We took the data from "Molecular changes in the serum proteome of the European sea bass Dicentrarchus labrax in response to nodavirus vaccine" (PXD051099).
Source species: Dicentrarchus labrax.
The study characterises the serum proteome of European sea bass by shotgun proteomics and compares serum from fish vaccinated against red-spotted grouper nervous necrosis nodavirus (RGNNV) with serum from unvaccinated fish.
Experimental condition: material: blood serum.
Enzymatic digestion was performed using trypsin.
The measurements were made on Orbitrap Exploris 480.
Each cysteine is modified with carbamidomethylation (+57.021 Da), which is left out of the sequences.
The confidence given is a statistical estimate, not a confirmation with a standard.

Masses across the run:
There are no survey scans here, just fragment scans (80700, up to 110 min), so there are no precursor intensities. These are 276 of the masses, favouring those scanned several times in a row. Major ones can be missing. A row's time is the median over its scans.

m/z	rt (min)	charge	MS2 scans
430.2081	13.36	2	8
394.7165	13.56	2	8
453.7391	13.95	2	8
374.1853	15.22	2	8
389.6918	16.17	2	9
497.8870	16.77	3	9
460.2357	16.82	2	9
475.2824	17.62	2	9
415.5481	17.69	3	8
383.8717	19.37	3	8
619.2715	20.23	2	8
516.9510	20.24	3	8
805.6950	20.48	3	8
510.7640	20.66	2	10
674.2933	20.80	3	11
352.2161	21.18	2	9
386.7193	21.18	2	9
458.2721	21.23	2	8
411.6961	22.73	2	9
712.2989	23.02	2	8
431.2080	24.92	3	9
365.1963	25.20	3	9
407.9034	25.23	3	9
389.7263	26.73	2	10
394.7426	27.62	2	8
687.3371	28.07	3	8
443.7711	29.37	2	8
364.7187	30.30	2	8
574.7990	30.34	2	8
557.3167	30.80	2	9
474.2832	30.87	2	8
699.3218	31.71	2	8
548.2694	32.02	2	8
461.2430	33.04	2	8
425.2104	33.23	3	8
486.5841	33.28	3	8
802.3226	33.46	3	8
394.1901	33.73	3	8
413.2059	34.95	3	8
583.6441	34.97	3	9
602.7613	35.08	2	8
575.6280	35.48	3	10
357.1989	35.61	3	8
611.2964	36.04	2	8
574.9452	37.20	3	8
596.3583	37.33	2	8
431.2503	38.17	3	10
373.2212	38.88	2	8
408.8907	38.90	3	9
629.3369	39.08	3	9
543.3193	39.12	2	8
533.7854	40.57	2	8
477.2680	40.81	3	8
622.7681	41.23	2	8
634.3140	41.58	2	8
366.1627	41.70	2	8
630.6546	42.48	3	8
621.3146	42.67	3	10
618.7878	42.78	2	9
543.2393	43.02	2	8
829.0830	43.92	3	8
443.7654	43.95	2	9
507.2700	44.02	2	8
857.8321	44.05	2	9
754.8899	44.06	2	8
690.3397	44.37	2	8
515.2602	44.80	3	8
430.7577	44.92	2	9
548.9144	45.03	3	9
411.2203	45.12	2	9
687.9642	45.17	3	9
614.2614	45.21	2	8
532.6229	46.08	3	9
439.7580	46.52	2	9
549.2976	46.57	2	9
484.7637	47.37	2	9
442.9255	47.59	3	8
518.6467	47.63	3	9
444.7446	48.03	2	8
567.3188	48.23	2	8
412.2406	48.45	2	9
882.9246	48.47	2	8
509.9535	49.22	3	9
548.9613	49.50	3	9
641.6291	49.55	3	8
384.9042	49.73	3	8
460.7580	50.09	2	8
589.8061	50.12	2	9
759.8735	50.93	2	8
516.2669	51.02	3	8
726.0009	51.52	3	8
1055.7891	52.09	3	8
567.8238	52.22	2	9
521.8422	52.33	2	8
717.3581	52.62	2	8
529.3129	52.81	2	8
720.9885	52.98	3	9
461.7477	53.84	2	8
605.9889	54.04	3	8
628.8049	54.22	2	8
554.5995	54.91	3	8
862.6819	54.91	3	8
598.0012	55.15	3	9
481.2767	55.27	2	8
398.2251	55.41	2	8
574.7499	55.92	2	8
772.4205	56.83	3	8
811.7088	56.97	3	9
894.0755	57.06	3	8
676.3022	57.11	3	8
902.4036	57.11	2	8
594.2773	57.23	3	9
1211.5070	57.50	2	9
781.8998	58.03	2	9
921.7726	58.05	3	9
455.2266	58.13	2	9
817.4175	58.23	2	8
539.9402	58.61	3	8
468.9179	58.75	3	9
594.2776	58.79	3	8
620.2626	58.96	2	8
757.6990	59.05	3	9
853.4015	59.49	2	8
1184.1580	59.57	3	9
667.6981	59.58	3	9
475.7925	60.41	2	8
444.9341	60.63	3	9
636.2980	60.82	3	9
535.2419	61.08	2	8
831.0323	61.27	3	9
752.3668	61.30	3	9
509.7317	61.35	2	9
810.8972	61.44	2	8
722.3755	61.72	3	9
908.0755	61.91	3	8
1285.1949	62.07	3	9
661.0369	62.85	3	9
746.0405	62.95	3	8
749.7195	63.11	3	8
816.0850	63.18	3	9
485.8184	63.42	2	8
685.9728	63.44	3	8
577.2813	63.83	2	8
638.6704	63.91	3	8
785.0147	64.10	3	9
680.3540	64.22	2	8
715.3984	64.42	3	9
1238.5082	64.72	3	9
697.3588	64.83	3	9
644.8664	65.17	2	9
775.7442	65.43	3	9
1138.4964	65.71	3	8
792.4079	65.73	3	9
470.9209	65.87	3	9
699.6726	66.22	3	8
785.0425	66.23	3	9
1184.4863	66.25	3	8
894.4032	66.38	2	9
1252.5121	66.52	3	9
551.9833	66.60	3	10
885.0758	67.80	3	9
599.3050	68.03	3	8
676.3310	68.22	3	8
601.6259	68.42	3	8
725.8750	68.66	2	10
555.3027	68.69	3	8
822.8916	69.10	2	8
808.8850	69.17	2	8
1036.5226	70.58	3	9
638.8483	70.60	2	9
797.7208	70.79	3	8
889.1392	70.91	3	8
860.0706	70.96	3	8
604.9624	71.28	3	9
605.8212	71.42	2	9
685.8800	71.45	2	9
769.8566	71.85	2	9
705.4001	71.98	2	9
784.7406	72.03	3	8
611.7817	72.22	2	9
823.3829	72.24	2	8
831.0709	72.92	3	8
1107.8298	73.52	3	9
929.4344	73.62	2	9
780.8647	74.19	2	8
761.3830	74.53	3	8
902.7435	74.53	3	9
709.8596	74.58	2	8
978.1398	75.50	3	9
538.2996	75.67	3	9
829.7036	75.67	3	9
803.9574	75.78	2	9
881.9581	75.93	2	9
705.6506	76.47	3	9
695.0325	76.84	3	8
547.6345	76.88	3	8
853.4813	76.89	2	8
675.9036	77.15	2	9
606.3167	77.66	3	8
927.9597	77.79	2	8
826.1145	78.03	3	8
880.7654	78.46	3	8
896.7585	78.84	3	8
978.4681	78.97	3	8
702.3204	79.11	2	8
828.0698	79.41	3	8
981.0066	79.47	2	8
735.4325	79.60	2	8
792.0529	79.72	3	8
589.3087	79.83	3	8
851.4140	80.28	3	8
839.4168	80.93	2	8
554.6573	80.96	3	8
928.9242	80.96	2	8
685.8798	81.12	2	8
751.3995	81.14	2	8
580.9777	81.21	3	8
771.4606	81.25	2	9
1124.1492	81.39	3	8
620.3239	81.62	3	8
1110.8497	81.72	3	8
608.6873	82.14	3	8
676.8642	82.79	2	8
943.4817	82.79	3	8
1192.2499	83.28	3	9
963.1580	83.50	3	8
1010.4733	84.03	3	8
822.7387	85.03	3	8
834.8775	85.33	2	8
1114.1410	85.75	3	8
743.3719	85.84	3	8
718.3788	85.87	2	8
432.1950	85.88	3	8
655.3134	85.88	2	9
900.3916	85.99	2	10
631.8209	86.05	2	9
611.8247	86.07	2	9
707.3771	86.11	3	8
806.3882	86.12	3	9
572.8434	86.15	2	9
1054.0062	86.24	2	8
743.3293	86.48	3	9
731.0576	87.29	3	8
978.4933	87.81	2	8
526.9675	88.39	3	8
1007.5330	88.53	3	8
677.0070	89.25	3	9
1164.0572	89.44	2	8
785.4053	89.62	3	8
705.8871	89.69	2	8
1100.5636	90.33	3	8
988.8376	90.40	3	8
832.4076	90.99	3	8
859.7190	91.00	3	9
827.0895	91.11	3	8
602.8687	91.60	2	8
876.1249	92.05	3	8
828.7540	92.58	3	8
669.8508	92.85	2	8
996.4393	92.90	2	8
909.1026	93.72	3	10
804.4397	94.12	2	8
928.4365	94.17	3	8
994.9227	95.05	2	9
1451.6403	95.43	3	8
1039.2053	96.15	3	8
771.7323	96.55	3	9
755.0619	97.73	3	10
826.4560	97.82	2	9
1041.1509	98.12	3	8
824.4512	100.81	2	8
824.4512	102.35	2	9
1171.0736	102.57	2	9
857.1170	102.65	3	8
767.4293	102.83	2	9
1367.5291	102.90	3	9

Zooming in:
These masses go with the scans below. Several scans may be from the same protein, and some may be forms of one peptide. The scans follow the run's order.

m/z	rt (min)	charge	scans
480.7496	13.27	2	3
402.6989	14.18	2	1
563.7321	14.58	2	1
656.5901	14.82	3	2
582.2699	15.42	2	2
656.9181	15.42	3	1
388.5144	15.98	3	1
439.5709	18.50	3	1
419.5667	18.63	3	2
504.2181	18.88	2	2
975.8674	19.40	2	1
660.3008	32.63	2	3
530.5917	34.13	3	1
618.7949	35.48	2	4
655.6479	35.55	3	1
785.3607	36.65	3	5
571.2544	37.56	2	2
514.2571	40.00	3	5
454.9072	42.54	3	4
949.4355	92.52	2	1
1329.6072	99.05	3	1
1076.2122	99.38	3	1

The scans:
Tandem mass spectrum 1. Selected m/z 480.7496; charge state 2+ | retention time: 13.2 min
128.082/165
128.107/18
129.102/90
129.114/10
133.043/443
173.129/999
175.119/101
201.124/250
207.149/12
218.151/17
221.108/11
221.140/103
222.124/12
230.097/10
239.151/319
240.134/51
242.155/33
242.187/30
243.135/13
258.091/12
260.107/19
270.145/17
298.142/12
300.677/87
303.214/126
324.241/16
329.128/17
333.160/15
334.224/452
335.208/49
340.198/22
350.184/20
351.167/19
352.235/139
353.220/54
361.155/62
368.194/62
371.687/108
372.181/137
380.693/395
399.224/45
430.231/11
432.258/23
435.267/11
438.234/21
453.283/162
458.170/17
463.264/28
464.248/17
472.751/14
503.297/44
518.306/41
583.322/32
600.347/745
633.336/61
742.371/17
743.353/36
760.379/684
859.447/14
Peak assignments: 129.114 is imm R, 133.043 is imm C(cam), 173.129 is a2, 175.119 is y1, 201.124 is b2, 230.097 is int(CP-CO), 258.091 is int(CP), 260.107 is int(VC), 298.142 is int(PAE), 300.677 is y5++, 303.214 is y2, 329.128 is int(CPA), 333.160 is a3, 361.155 is b3, 371.687 is y6-H2O++, 372.181 is y6-NH3++, 380.693 is y6++, 430.231 is y7++, 432.258 is y3, 458.170 is int(CPAE), 503.297 is y4, 583.322 is y5-NH3, 600.347 is y5, 742.371 is y6-H2O, 743.353 is y6-NH3, 760.379 is y6, 859.447 is y7
Putative peptide: TVCPAEKR
ID confidence: secure, 99%
Also possible: none close

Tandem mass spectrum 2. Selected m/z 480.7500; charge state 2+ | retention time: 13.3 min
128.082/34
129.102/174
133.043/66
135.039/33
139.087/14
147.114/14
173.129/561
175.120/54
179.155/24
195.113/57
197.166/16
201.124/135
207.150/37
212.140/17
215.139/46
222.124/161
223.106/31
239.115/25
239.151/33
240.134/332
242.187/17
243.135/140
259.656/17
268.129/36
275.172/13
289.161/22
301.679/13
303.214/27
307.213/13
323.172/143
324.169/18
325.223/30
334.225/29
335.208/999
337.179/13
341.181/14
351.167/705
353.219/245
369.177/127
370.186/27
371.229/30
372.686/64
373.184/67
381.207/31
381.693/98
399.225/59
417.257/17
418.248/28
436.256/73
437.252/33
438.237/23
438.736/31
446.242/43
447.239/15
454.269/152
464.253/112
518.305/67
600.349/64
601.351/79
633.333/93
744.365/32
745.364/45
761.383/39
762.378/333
The same precursor as scan 1 and at about the same time. The peaks in common include that scan's b2, y1, y2 and y5.
Peak assignments: 133.043 is imm C(cam), 173.129 is a2, 175.120 is y1, 201.124 is b2, 303.214 is y2, 600.349 is y5
Putative peptide: TVCPAEKR
ID confidence: probable, 90%
Also possible: none close

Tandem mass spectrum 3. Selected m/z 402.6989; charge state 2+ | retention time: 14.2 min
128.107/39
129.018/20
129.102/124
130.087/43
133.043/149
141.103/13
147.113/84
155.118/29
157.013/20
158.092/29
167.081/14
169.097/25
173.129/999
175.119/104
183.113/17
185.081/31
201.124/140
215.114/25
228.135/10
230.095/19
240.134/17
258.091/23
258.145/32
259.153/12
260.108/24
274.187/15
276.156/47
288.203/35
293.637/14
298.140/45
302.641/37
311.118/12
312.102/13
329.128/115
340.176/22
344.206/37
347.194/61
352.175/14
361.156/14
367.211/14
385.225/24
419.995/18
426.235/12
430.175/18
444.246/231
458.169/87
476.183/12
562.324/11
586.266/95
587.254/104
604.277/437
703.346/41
Compared with scan 1, the neutral mass is about 156.10 Da lighter. Shared peaks include scan 1's b2 and b3. Shifted by that mass: that scan's y2 to 147.113 (y1 here), y3 to 276.156 (y2 here), y4 to 347.194 (y3 here), y5 to 444.246 (y4 here), y6 to 604.277 (y5 here).
Peak assignments: 129.102 is y1-H2O, 130.087 is y1-NH3, 133.043 is imm C(cam), 141.103 is int(PA-CO), 147.113 is y1, 169.097 is int(PA), 173.129 is a2, 183.113 is b2-H2O, 201.124 is b2, 230.095 is int(CP-CO), 258.091 is int(CP), 258.145 is y2-H2O, 260.108 is int(VC), 276.156 is y2, 293.637 is y5-H2O++, 298.140 is int(PAE), 302.641 is y5++, 329.128 is int(CPA), 347.194 is y3, 352.175 is y6++, 361.156 is b3, 426.235 is y4-H2O, 444.246 is y4, 458.169 is int(CPAE), 586.266 is y5-H2O, 587.254 is y5-NH3, 604.277 is y5, 703.346 is y6
Putative peptide: TVCPAEK
ID confidence: secure, 99%
Also possible: none close

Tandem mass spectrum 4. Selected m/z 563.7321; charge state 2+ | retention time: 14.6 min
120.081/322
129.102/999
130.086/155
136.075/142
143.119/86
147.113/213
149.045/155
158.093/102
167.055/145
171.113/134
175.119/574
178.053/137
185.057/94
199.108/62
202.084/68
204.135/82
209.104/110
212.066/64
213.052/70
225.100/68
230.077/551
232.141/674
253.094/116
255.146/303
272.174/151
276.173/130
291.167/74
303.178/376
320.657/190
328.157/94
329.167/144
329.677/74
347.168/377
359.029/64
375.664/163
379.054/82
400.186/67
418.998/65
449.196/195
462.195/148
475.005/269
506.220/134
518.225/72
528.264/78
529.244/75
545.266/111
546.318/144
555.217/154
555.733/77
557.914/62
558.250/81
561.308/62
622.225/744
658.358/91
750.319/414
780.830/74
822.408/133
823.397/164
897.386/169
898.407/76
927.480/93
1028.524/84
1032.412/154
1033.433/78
Peak assignments: 120.081 is imm F, 158.093 is y1-NH3, 175.119 is y1, 202.084 is a2, 212.066 is b2-H2O, 213.052 is b2-NH3, 230.077 is b2, 232.141 is y2, 276.173 is int(FK), 347.168 is y3, 375.664 is y6++, 449.196 is y7++, 462.195 is y4, 506.220 is y8++, 555.217 is parent-NH3++, 622.225 is y5, 750.319 is y6, 897.386 is y7
Putative peptide: DNFKCDN(+0.98)GR
ID confidence: secure, 99%
Also possible: none close

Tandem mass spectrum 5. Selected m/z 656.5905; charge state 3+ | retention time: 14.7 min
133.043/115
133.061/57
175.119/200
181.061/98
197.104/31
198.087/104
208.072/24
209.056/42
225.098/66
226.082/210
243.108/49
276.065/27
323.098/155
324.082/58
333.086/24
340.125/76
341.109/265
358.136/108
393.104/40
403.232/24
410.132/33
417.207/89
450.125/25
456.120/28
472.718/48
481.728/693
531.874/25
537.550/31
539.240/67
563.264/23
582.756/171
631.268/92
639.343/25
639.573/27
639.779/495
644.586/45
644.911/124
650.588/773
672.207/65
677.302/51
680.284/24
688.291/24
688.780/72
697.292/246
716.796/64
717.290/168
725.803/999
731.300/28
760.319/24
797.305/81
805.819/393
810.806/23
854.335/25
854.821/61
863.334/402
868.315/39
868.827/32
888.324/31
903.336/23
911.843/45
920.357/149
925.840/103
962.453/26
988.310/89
Peak assignments: 133.043 is imm C(cam), 175.119 is y1, 225.098 is b2-H2O, 226.082 is b2-NH3, 243.108 is b2, 276.065 is int(DC), 333.086 is int(DCG), 340.125 is b3-H2O, 341.109 is b3-NH3, 358.136 is b3, 403.232 is y3, 417.207 is y6++, 472.718 is y7-H2O++, 481.728 is y7++, 537.550 is y13+++, 539.240 is y8++, 563.264 is y4, 582.756 is y9++, 631.268 is y10-NH3++, 639.779 is y10++, 650.588 is parent-H2O+++, 672.207 is b6-H2O, 677.302 is y5, 688.291 is y11-H2O++, 688.780 is y11-NH3++, 697.292 is y11++, 716.796 is y12-H2O++, 717.290 is y12-NH3++, 725.803 is y12++, 797.305 is y13-NH3++, 805.819 is y13++, 854.335 is y14-H2O++, 854.821 is y14-NH3++, 863.334 is y14++, 888.324 is b15-H2O++, 911.843 is y15-NH3++, 920.357 is y15++, 962.453 is y7, 988.310 is b9-H2O
Putative peptide: QNDCGDNSDERNCVER
ID confidence: secure, 99%
Also possible: none close

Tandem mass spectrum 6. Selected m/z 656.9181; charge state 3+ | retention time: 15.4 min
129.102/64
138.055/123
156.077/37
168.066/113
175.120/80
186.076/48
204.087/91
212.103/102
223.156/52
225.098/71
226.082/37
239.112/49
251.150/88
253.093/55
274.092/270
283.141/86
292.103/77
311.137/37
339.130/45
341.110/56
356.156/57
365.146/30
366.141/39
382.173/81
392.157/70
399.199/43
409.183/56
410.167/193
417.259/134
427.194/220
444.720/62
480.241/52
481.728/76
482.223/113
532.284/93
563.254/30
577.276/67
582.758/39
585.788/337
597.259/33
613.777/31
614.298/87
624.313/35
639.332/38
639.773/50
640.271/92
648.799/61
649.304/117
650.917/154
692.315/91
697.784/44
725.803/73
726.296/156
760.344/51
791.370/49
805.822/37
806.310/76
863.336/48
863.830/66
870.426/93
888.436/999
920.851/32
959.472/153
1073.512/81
Against scan 5, this peptide measures about 0.98 Da heavier. The peaks in common include scan 5's y1, y7++ and y9++. Shifted by that mass, divided by the ion's charge: scan 5's y10++ to 640.271, y11++ to 697.784, y12++ to 726.296, y13++ to 806.310, y14++ to 863.830.
Peak assignments: 175.120 is y1, 225.098 is b2-H2O, 226.082 is b2-NH3, 341.110 is b3-NH3, 481.728 is y7++, 582.758 is y9++, 640.271 is y10++, 650.917 is parent-H2O+++, 697.784 is y11++, 726.296 is y12++, 806.310 is y13++, 863.830 is y14++, 920.851 is y15++
Putative peptide: QNDCGDN(+0.98)SDERNCVER
ID confidence: probable, 90%
Also possible: QNDCGDNSDERN(+0.98)CVER (outside chance, 10%)

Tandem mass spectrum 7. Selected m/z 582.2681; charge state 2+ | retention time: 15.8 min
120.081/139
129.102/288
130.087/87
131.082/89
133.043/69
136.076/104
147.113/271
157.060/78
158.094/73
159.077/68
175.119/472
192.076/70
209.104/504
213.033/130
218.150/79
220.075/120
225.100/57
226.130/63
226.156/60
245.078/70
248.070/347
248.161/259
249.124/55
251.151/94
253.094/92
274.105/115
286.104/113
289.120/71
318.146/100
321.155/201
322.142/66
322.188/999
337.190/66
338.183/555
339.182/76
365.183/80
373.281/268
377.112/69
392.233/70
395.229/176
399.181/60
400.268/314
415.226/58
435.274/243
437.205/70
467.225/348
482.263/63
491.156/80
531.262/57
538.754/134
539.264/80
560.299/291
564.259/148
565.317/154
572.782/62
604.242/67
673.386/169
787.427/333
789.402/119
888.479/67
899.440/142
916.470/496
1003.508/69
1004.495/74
Peak assignments: 133.043 is imm C(cam), 158.094 is y1-NH3, 175.119 is y1, 220.075 is a2, 248.070 is b2, 377.112 is b3, 400.268 is y3, 491.156 is b4, 538.754 is y8++, 560.299 is y4, 604.242 is b5, 673.386 is y5, 787.427 is y6, 899.440 is y7-NH3, 916.470 is y7
Putative peptide: SCENLCPKR
ID confidence: secure, 99%
Also possible: none close

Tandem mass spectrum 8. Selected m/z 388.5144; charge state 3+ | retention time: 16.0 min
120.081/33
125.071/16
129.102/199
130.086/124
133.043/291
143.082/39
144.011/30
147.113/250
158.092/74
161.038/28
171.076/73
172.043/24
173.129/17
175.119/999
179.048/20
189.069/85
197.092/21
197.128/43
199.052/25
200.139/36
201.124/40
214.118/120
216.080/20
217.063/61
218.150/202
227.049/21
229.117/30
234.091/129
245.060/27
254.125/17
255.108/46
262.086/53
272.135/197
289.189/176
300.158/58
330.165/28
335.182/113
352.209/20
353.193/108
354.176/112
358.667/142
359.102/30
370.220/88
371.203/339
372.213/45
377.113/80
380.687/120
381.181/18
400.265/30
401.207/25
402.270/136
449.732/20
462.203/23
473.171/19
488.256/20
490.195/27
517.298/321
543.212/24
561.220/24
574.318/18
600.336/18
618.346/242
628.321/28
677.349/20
The same neutral mass as scan 7, in a different charge state and at about the same time. The peaks in common include that scan's b3, y1 and y3.
Peak assignments: 133.043 is imm C(cam), 158.092 is y1-NH3, 175.119 is y1, 272.135 is y4-NH3++, 359.102 is b3-H2O, 377.113 is b3, 400.265 is y3, 449.732 is y7-H2O++
Putative peptide: SCENLCPKR
ID confidence: favoured, 70%
Also possible: none close

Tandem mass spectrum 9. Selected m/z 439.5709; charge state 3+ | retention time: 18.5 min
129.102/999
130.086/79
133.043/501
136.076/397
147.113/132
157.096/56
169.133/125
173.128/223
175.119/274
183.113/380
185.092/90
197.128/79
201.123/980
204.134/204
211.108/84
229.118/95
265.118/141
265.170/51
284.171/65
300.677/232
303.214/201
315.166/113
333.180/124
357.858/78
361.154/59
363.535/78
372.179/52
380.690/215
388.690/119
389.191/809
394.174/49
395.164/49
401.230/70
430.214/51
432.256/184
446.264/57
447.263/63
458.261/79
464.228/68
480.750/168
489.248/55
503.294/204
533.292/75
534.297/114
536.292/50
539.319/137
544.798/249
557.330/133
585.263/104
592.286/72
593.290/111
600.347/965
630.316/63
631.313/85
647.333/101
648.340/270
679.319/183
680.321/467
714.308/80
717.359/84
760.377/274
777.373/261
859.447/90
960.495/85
Compared with scan 2, the neutral mass is about 356.21 Da heavier. The peaks in common include that scan's y1, y2 and y5. Moved by the same mass: scan 2's b2 to 557.330 (b5 here).
Peak assignments: 133.043 is imm C(cam), 175.119 is y1, 201.123 is a2, 211.108 is b2-H2O, 229.118 is b2, 300.677 is y5++, 303.214 is y2, 361.154 is int(TVC), 363.535 is y9+++, 372.179 is y6-NH3++, 380.690 is y6++, 401.230 is y10+++, 432.256 is y3, 458.261 is b4, 480.750 is y8++, 489.248 is int(KTVC), 503.294 is y4, 539.319 is b5-H2O, 544.798 is y9++, 557.330 is b5, 600.347 is y5, 717.359 is b6, 760.377 is y6, 859.447 is y7, 960.495 is y8
Putative peptide: DLKTVCPAEKR
ID confidence: secure, 99%
Also possible: none close

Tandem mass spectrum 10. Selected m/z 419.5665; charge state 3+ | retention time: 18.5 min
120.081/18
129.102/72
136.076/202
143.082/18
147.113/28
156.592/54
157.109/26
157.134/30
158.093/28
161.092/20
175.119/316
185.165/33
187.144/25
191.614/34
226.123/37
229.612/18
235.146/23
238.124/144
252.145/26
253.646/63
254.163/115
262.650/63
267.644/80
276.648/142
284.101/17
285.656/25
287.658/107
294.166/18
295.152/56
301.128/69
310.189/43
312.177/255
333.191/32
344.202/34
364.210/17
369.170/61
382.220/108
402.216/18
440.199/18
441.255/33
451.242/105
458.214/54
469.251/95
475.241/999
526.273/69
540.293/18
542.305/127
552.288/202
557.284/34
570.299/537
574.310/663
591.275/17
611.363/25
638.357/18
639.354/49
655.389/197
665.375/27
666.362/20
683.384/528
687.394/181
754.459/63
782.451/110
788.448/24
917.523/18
Peak assignments: 136.076 is imm Y, 156.592 is y2++, 157.109 is y1-H2O, 158.093 is y1-NH3, 175.119 is y1, 191.614 is b3++, 226.123 is b4-H2O++, 229.612 is y3-NH3++, 238.124 is y3++, 254.163 is b2, 276.648 is b5-H2O++, 285.656 is b5++, 287.658 is y4++, 294.166 is y2-H2O, 295.152 is y2-NH3, 301.128 is int(YH), 312.177 is y2, 333.191 is b6-H2O++, 344.202 is y5++, 364.210 is b3-H2O, 382.220 is b3, 441.255 is a4, 451.242 is b4-H2O, 458.214 is y3-NH3, 469.251 is b4, 475.241 is y3, 542.305 is a5, 552.288 is b5-H2O, 557.284 is y4-NH3, 570.299 is b5, 574.310 is y4, 655.389 is a6, 665.375 is b6-H2O, 666.362 is b6-NH3, 683.384 is b6, 687.394 is y5, 754.459 is a7, 782.451 is b7, 788.448 is y6
Putative peptide: RPQSTLVYHR
ID confidence: secure, 99%
Also possible: none close

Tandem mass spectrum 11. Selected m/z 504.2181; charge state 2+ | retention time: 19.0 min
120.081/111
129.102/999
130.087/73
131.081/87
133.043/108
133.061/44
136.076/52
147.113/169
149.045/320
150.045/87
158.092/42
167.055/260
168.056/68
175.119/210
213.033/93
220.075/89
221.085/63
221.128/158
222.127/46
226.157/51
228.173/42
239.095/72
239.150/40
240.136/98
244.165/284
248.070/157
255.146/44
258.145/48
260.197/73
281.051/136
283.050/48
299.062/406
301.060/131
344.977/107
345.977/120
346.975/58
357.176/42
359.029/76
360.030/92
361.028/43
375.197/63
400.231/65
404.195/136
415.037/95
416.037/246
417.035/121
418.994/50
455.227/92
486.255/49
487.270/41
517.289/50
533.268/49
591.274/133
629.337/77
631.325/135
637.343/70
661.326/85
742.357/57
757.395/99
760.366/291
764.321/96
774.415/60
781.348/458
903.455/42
Relative to scan 7, the neutral mass is about 156.10 Da lighter. Recurring here: that scan's b2. Moved by the same mass: scan 7's y3 to 244.165 (y2 here), y4 to 404.195 (y3 here), y6 to 631.325 (y5 here), y7 to 760.366 (y6 here).
Peak assignments: 129.102 is y1-H2O, 130.087 is y1-NH3, 133.043 is imm C(cam), 147.113 is y1, 220.075 is a2, 226.157 is y2-H2O, 244.165 is y2, 248.070 is b2, 404.195 is y3, 631.325 is y5, 742.357 is y6-H2O, 760.366 is y6
Putative peptide: SCENLCPK
ID confidence: secure, 99%
Also possible: none close

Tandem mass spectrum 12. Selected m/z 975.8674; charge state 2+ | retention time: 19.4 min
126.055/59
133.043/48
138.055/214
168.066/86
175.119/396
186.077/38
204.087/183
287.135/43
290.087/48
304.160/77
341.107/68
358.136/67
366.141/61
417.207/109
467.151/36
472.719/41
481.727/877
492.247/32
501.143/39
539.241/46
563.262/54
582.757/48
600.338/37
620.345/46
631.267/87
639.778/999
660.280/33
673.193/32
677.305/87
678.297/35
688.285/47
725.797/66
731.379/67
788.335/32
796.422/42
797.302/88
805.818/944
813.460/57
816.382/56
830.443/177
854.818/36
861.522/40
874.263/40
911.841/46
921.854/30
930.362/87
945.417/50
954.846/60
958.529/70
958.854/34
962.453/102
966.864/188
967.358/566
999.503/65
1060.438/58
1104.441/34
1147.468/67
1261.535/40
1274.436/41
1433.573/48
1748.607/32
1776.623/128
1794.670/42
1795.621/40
Compared with scan 5, this peptide measures about 17.03 Da lighter. The peaks in common include that scan's y4, y5, y7, y8++, y9++, y10++, y12++ and y13++. Moved by the same mass: scan 5's b3 to 341.107.
Peak assignments: 133.043 is imm C(cam), 175.119 is y1, 287.135 is y2-NH3, 304.160 is y2, 341.107 is b3, 501.143 is b4, 539.241 is y8++, 563.262 is y4, 582.757 is y9++, 631.267 is y10-NH3++, 639.778 is y10++, 660.280 is y5-NH3, 673.193 is b6, 677.305 is y5, 688.285 is y11-H2O++, 725.797 is y12++, 797.302 is y13-NH3++, 805.818 is y13++, 816.382 is y6-NH3, 854.818 is y14-NH3++, 874.263 is b8, 911.841 is y15-NH3++, 945.417 is y7-NH3, 962.453 is y7, 966.864 is parent-H2O++, 967.358 is parent-NH3++, 1060.438 is y8-NH3, 1261.535 is y10-NH3, 1274.436 is b11, 1433.573 is y12-NH3, 1776.623 is b15
Putative peptide: (-17.03)-QNDCGDNSDERNCVER
ID confidence: secure, 99%
Also possible: none close

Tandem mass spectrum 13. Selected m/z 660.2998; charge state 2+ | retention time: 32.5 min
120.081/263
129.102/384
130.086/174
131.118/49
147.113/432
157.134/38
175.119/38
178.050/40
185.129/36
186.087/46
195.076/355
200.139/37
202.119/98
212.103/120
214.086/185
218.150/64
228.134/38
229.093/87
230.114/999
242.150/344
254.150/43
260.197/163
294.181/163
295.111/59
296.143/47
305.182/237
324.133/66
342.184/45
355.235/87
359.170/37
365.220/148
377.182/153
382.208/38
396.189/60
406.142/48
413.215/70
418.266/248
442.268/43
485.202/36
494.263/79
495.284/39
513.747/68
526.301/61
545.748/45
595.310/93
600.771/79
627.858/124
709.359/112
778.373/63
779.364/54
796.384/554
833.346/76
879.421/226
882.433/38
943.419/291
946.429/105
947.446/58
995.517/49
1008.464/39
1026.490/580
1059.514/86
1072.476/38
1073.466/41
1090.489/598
Peak assignments: 120.081 is imm F, 129.102 is y1-H2O, 130.086 is y1-NH3, 147.113 is y1, 202.119 is a2, 212.103 is b2-H2O, 230.114 is b2, 294.181 is y2, 295.111 is int(FM(+15.99)), 359.170 is b3-H2O, 365.220 is y3, 377.182 is b3, 494.263 is y4, 513.747 is y9-CH4SO++, 545.748 is y9++, 595.310 is y5, 600.771 is y10-H2O++, 709.359 is y6, 778.373 is y7-H2O, 779.364 is y7-NH3, 796.384 is y7, 879.421 is y8-CH4SO, 943.419 is y8, 1026.490 is y9-CH4SO, 1072.476 is y9-H2O, 1073.466 is y9-NH3, 1090.489 is y9
Putative peptide: TQFM(+15.99)SNTEAFK
ID confidence: secure, 99%
Also possible: none close

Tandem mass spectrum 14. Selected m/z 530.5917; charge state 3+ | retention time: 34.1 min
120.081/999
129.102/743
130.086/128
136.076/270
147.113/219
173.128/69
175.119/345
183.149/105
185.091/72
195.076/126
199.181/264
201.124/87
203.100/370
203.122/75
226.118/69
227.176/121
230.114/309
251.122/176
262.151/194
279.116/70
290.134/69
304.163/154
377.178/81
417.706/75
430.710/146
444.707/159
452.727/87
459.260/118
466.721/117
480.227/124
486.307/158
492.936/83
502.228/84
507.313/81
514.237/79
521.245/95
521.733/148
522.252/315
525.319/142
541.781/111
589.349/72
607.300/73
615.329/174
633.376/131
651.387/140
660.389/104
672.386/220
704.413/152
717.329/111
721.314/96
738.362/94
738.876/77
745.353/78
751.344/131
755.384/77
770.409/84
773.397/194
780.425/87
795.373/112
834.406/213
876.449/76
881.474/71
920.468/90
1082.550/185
Peak assignments: 120.081 is imm F, 129.102 is y1-H2O, 130.086 is y1-NH3, 147.113 is y1, 230.114 is b2, 541.781 is y10++, 607.300 is y11++, 633.376 is y6-H2O, 651.387 is y6, 780.425 is y7, 881.474 is y8, 1082.550 is y10
Putative peptide: TQFMSNTEAFKASK
ID confidence: secure, 99%
Also possible: none close

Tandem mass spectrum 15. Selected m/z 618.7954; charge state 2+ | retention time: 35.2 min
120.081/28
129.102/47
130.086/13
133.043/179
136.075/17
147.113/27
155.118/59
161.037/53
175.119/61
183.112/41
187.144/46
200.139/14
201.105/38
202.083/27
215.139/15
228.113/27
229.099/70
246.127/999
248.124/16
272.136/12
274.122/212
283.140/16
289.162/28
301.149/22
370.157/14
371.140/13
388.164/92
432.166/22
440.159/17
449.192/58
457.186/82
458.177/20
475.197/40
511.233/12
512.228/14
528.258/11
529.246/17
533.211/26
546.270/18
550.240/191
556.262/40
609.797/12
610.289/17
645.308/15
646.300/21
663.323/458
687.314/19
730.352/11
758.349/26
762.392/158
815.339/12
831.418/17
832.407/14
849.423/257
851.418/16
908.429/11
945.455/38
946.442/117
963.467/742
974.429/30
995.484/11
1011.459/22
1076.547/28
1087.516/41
Peak assignments: 133.043 is a1, 175.119 is y1, 187.144 is int(LT-CO), 202.083 is int(NS), 215.139 is int(LT), 246.127 is a2, 272.136 is y2-NH3, 274.122 is b2, 283.140 is int(NSV-H2O), 289.162 is y2, 301.149 is int(NSV), 370.157 is b3-H2O, 371.140 is b3-NH3, 388.164 is b3, 432.166 is y3-NH3, 449.192 is y3, 457.186 is b4-H2O, 475.197 is b4, 533.211 is y4-NH3, 550.240 is y4, 645.308 is y5-H2O, 646.300 is y5-NH3, 663.323 is y5, 762.392 is y6, 831.418 is y7-H2O, 849.423 is y7, 945.455 is y8-H2O, 946.442 is y8-NH3, 963.467 is y8, 1076.547 is y9
Putative peptide: CINSVLTCNR
ID confidence: secure, 99%
Also possible: none close

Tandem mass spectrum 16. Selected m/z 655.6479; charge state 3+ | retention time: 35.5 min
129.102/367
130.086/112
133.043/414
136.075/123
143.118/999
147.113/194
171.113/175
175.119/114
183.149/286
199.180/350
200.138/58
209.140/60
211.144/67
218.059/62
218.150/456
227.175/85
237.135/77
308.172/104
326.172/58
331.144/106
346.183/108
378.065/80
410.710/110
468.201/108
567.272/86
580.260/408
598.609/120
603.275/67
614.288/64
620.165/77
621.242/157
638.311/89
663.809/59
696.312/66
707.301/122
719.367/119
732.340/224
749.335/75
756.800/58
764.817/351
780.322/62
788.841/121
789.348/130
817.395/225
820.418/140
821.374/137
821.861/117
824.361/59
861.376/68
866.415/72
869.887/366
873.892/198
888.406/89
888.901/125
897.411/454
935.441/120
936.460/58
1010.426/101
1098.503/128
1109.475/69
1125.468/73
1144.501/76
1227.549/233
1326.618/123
Peak assignments: 133.043 is imm C(cam), 175.119 is y1, 199.180 is a2, 227.175 is b2, 346.183 is y3, 580.260 is y14+++, 621.242 is y5, 707.301 is y11++, 749.335 is y6, 764.817 is y12++, 861.376 is y14-NH3++, 869.887 is y14++, 1125.468 is y9
Putative peptide: LLPIDCKDNFKCDNGR
ID confidence: secure, 99%
Also possible: none close
Apparently also in the isolation window: GLCGLHVEYDTTERDAK (3+), giving 147.113 is y1, 171.113 is b2, 218.150 is y2, 331.144 is b3, 638.311 is b6, 719.367 is y6, 820.418 is y7, 866.415 is b8, 935.441 is y8, 1098.503 is y9, 1227.549 is y10, 1326.618 is y11

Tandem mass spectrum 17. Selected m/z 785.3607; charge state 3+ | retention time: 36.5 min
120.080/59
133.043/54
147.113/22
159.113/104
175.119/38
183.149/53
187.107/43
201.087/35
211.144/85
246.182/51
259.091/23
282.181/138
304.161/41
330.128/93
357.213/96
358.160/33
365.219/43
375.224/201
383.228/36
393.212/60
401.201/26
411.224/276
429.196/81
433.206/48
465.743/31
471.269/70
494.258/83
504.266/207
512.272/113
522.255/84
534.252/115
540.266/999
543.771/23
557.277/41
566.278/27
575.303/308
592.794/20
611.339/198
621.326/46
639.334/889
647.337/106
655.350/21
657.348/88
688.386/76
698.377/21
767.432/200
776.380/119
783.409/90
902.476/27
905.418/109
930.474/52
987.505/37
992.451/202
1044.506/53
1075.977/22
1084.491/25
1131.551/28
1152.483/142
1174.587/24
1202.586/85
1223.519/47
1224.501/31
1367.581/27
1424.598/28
Peak assignments: 120.080 is imm F, 133.043 is imm C(cam), 159.113 is a2, 175.119 is y1, 187.107 is b2, 304.161 is y2, 433.206 is y3, 465.743 is b8++, 471.269 is b4, 494.258 is b9++, 534.252 is y4, 557.277 is b11-H2O++, 566.278 is b11++, 592.794 is b12-H2O++, 647.337 is y5, 655.350 is b6, 776.380 is y6, 783.409 is b7, 905.418 is y7, 930.474 is b8, 987.505 is b9, 992.451 is y8, 1044.506 is b10, 1075.977 is y19-NH3++, 1084.491 is y19++, 1131.551 is b11, 1152.483 is y9, 1202.586 is b12, 1223.519 is y10, 1367.581 is y12, 1424.598 is y13
Putative peptide: SVQRPSQFGGSACSEELTEER
ID confidence: secure, 99%
Also possible: none close

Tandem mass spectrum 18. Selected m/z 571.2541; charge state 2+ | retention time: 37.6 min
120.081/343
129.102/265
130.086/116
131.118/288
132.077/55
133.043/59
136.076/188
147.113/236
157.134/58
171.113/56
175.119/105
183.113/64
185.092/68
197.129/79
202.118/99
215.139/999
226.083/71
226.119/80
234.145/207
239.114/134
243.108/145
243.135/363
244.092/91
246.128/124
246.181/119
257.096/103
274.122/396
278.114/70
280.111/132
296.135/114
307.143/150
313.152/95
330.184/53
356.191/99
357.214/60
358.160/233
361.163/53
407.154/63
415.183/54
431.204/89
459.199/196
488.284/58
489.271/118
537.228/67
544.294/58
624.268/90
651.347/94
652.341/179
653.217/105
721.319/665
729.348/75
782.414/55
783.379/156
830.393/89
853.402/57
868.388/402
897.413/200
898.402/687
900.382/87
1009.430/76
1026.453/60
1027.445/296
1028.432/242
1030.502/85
Peak assignments: 120.081 is imm F, 129.102 is y1-H2O, 130.086 is y1-NH3, 133.043 is imm C(cam), 147.113 is y1, 246.128 is a2, 274.122 is b2, 307.143 is y2, 361.163 is y6++, 415.183 is int(PSTE), 624.268 is y5, 721.319 is y6, 868.388 is y7
Putative peptide: ICFPSTECK
ID confidence: secure, 99%
Also possible: none close
Apparently also in the isolation window: LEDMYNQVK (2+), giving 243.135 is b2, 246.181 is y2, 358.160 is b3, 488.284 is y4, 651.347 is y5, 897.413 is y7, 1026.453 is y8

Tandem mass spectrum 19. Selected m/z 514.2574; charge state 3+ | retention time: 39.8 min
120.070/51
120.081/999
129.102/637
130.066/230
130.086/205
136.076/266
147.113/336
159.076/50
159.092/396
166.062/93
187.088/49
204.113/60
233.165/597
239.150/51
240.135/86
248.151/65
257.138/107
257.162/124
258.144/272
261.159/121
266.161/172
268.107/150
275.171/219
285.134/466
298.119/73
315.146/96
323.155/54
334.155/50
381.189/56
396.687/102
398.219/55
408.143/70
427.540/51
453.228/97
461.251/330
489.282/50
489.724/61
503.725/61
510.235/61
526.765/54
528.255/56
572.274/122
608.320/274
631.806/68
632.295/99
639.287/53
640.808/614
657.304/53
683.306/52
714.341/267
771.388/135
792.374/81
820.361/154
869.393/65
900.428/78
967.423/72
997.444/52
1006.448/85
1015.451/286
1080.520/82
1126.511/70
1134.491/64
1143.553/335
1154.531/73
Peak assignments: 120.081 is imm F, 129.102 is y1-H2O, 130.086 is y1-NH3, 136.076 is imm Y, 147.113 is y1, 159.092 is imm W, 233.165 is a2, 257.138 is int(FH-CO), 257.162 is y2-H2O, 258.144 is y2-NH3, 261.159 is b2, 266.161 is int(HK), 275.171 is y2, 285.134 is int(FH), 315.146 is int(WQ), 334.155 is int(FW), 381.189 is int(HKD), 398.219 is b3, 408.143 is int(DEY), 427.540 is y9+++, 461.251 is y3, 510.235 is int(HKDE), 528.255 is int(FHKD), 572.274 is y8++, 608.320 is y4, 631.806 is y9-H2O++, 632.295 is y9-NH3++, 640.808 is y9++, 714.341 is y10++, 771.388 is y5, 900.428 is y6, 997.444 is y7-H2O, 1015.451 is y7, 1080.520 is b8, 1126.511 is y8-NH3, 1143.553 is y8
Putative peptide: IFHKDEYFWQK
ID confidence: secure, 99%
Also possible: none close

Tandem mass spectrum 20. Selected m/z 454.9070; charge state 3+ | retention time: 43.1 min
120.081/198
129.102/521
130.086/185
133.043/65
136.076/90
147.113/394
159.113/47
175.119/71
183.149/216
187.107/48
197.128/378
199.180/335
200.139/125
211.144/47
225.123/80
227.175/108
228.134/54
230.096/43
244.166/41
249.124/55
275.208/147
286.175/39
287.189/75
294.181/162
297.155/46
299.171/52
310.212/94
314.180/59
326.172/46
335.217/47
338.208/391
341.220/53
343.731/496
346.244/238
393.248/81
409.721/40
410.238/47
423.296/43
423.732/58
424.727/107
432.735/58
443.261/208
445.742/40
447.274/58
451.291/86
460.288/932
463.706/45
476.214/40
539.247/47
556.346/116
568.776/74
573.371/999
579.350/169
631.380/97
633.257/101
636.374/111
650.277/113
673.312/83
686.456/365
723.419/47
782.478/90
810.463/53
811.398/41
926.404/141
Relative to scan 16, the neutral mass is about 602.22 Da lighter. Shared peaks include scan 16's b2. Shifted by that mass, divided by the ion's charge: scan 16's y6 to 147.113 (y1 here), y12++ to 463.706 (y7++ here), y14++ to 568.776 (y9++ here).
Peak assignments: 120.081 is imm F, 129.102 is y1-H2O, 130.086 is y1-NH3, 133.043 is imm C(cam), 147.113 is y1, 199.180 is a2, 227.175 is b2, 294.181 is y2, 326.172 is y5++, 463.706 is y7++, 568.776 is y9++, 926.404 is y7
Putative peptide: LLPIDCKDNFK
ID confidence: secure, 99%
Also possible: none close

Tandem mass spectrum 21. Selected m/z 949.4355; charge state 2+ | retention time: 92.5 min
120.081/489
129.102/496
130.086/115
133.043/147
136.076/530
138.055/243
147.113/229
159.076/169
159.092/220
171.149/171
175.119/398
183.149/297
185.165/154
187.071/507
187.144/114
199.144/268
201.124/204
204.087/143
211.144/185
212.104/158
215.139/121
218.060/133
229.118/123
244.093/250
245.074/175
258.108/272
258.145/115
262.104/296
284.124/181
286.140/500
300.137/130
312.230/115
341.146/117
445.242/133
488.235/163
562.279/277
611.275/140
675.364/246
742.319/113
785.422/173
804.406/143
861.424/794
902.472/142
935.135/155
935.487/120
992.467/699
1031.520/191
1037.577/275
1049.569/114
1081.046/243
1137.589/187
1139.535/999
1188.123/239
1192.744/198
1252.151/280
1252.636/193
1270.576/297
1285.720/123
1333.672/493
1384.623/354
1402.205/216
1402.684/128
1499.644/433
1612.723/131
Peak assignments: 120.081 is imm F, 133.043 is imm C(cam), 159.076 is a2, 175.119 is y1, 187.071 is b2, 201.124 is int(EV-CO), 229.118 is int(EV), 258.145 is a3, 286.140 is b3, 562.279 is y4, 675.364 is y5, 804.406 is y6, 861.424 is y7, 992.467 is y8, 1139.535 is y9, 1270.576 is y10, 1384.623 is y11, 1499.644 is y12, 1612.723 is y13
Putative peptide: GEVLDNMFMGEICNLR
ID confidence: secure, 99%
Also possible: none close

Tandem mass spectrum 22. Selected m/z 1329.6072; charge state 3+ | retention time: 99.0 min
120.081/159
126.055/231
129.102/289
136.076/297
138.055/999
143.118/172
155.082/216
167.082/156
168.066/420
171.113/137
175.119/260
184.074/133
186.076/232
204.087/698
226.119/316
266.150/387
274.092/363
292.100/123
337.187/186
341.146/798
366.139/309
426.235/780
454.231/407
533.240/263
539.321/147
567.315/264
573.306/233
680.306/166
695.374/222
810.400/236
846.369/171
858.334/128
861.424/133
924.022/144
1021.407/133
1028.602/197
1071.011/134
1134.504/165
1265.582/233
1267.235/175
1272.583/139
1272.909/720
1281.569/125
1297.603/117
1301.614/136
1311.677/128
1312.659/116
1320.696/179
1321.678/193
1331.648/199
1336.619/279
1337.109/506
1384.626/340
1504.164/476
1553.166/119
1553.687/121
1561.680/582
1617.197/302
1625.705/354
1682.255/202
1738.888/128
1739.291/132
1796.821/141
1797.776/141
Compared with scan 21, this peptide measures about 2088.94 Da heavier. Recurring here: scan 21's y1, y7 and y11.
Peak assignments: 120.081 is imm F, 136.076 is imm Y, 143.118 is a2, 171.113 is b2, 175.119 is y1, 226.119 is int(APG), 341.146 is int(PGAD), 454.231 is int(PGADL), 567.315 is int(PGADLL), 861.424 is y7, 1071.011 is y18++, 1272.909 is y34+++, 1297.603 is b13-H2O, 1336.619 is y23++, 1337.109 is y23++ isotope, 1384.626 is y11, 1504.164 is y26++, 1553.166 is y27-NH3++, 1561.680 is y27++, 1617.197 is y28-NH3++, 1625.705 is y28++, 1682.255 is y29++
Putative peptide: VAPGADLLQN(+0.98)GYDAMAEESRGEVLDNMFMGEICNLR
ID confidence: probable, 90%
Also possible: none close

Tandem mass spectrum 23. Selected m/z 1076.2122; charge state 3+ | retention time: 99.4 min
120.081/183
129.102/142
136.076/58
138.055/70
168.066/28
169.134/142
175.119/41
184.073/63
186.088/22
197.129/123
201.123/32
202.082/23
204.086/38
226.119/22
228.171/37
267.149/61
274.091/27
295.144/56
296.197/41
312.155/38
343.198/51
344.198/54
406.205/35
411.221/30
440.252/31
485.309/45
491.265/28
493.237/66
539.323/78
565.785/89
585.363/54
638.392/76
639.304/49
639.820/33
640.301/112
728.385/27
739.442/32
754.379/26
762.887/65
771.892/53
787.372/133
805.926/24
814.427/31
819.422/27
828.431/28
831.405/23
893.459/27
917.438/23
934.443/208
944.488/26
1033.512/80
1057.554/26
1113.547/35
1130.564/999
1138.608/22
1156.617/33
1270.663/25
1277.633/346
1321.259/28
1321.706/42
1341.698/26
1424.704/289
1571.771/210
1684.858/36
Peak assignments: 120.081 is imm F, 169.134 is int(PV-CO), 175.119 is y1, 184.073 is int(NS-H2O), 186.088 is int(NA), 197.129 is int(PV), 201.123 is int(VT), 202.082 is int(NS), 228.171 is b2, 267.149 is int(FF-CO), 295.144 is int(FF), 296.197 is int(PVV), 312.155 is int(DPV), 343.198 is b3, 344.198 is int(FPV), 406.205 is y4, 411.221 is int(DPVV), 440.252 is b4, 491.265 is int(FFPV), 493.237 is y5, 539.323 is b5, 565.785 is y10++, 638.392 is b6, 640.301 is y6, 728.385 is b15++, 739.442 is b7, 762.887 is b16-H2O++, 771.892 is b16++, 787.372 is y7, 819.422 is b17-H2O++, 828.431 is b17++, 893.459 is b18-NH3++, 934.443 is y8, 1033.512 is y9, 1057.554 is b11, 1113.547 is y10-NH3, 1130.564 is y10, 1138.608 is b12-H2O, 1156.617 is b12, 1270.663 is b13, 1277.633 is y11, 1341.698 is b14, 1424.704 is y12, 1571.771 is y13, 1684.858 is y14
Putative peptide: VKDPVVTSSGSVNANSLFFFPVFFFSGSSR
ID confidence: secure, 99%
Also possible: none close

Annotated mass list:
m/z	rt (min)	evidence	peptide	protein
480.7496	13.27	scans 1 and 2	TVCPAEKR	Complement component 6, duplicate 2 (A0A8P4KJ15)
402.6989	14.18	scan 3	TVCPAEK	Complement component 6, duplicate 2 (A0A8P4KJ15)
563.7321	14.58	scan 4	DNFKCDN(+0.98)GR	Complement component 6, duplicate 2 (A0A8P4KJ15)
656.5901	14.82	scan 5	QNDCGDNSDERNCVER	Complement component 6, duplicate 2 (A0A8P4KJ15)
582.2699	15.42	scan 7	SCENLCPKR	Complement component 6, duplicate 2 (A0A8P4KJ15)
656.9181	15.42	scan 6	QNDCGDN(+0.98)SDERNCVER (site uncertain)	Complement component 6, duplicate 2 (A0A8P4KJ15)
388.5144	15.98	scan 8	SCENLCPKR (uncertain)	Complement component 6, duplicate 2 (A0A8P4KJ15), if the peptide is right
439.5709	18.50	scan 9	DLKTVCPAEKR	Complement component 6, duplicate 2 (A0A8P4KJ15)
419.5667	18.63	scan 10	RPQSTLVYHR	Complement component 6, duplicate 2 (A0A8P4KJ15)
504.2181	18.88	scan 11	SCENLCPK	Complement component 6, duplicate 2 (A0A8P4KJ15)
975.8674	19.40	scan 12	(-17.03)-QNDCGDNSDERNCVER	Complement component 6, duplicate 2 (A0A8P4KJ15)
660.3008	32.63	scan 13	TQFM(+15.99)SNTEAFK	Complement component 6, duplicate 2 (A0A8P4KJ15)
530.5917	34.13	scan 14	TQFMSNTEAFKASK	Complement component 6, duplicate 2 (A0A8P4KJ15)
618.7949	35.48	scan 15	CINSVLTCNR	Complement component 6, duplicate 2 (A0A8P4KJ15)
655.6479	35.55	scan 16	LLPIDCKDNFKCDNGR	Complement component 6, duplicate 2 (A0A8P4KJ15)
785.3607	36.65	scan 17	SVQRPSQFGGSACSEELTEER	Complement component 6, duplicate 2 (A0A8P4KJ15)
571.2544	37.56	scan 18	ICFPSTECK	Complement component 6, duplicate 2 (A0A8P4KJ15)
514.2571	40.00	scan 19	IFHKDEYFWQK	Complement component 6, duplicate 2 (A0A8P4KJ15)
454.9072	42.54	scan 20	LLPIDCKDNFK	Complement component 6, duplicate 2 (A0A8P4KJ15)
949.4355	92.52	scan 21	GEVLDNMFMGEICNLR	Complement component 6, duplicate 2 (A0A8P4KJ15)
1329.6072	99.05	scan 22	VAPGADLLQN(+0.98)GYDAMAEESRGEVLDNMFMGEICNLR	Complement component 6, duplicate 2 (A0A8P4KJ15)
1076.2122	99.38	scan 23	VKDPVVTSSGSVNANSLFFFPVFFFSGSSR	Complement component 6, duplicate 2 (A0A8P4KJ15)

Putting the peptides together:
- Scans 1, 2, 3, 4, 5, 6, 7, 9, 10, 11, 12, 13, 14, 15, 16, 17, 18, 19, 20, 21, 22 and 23: 19 peptides of Complement component 6, duplicate 2 (LOC127370008, A0A8P4KJ15). These scans cover residues 50-69, 106-234 and 268-311 of its 941 residues. Scan 8 may belong here too.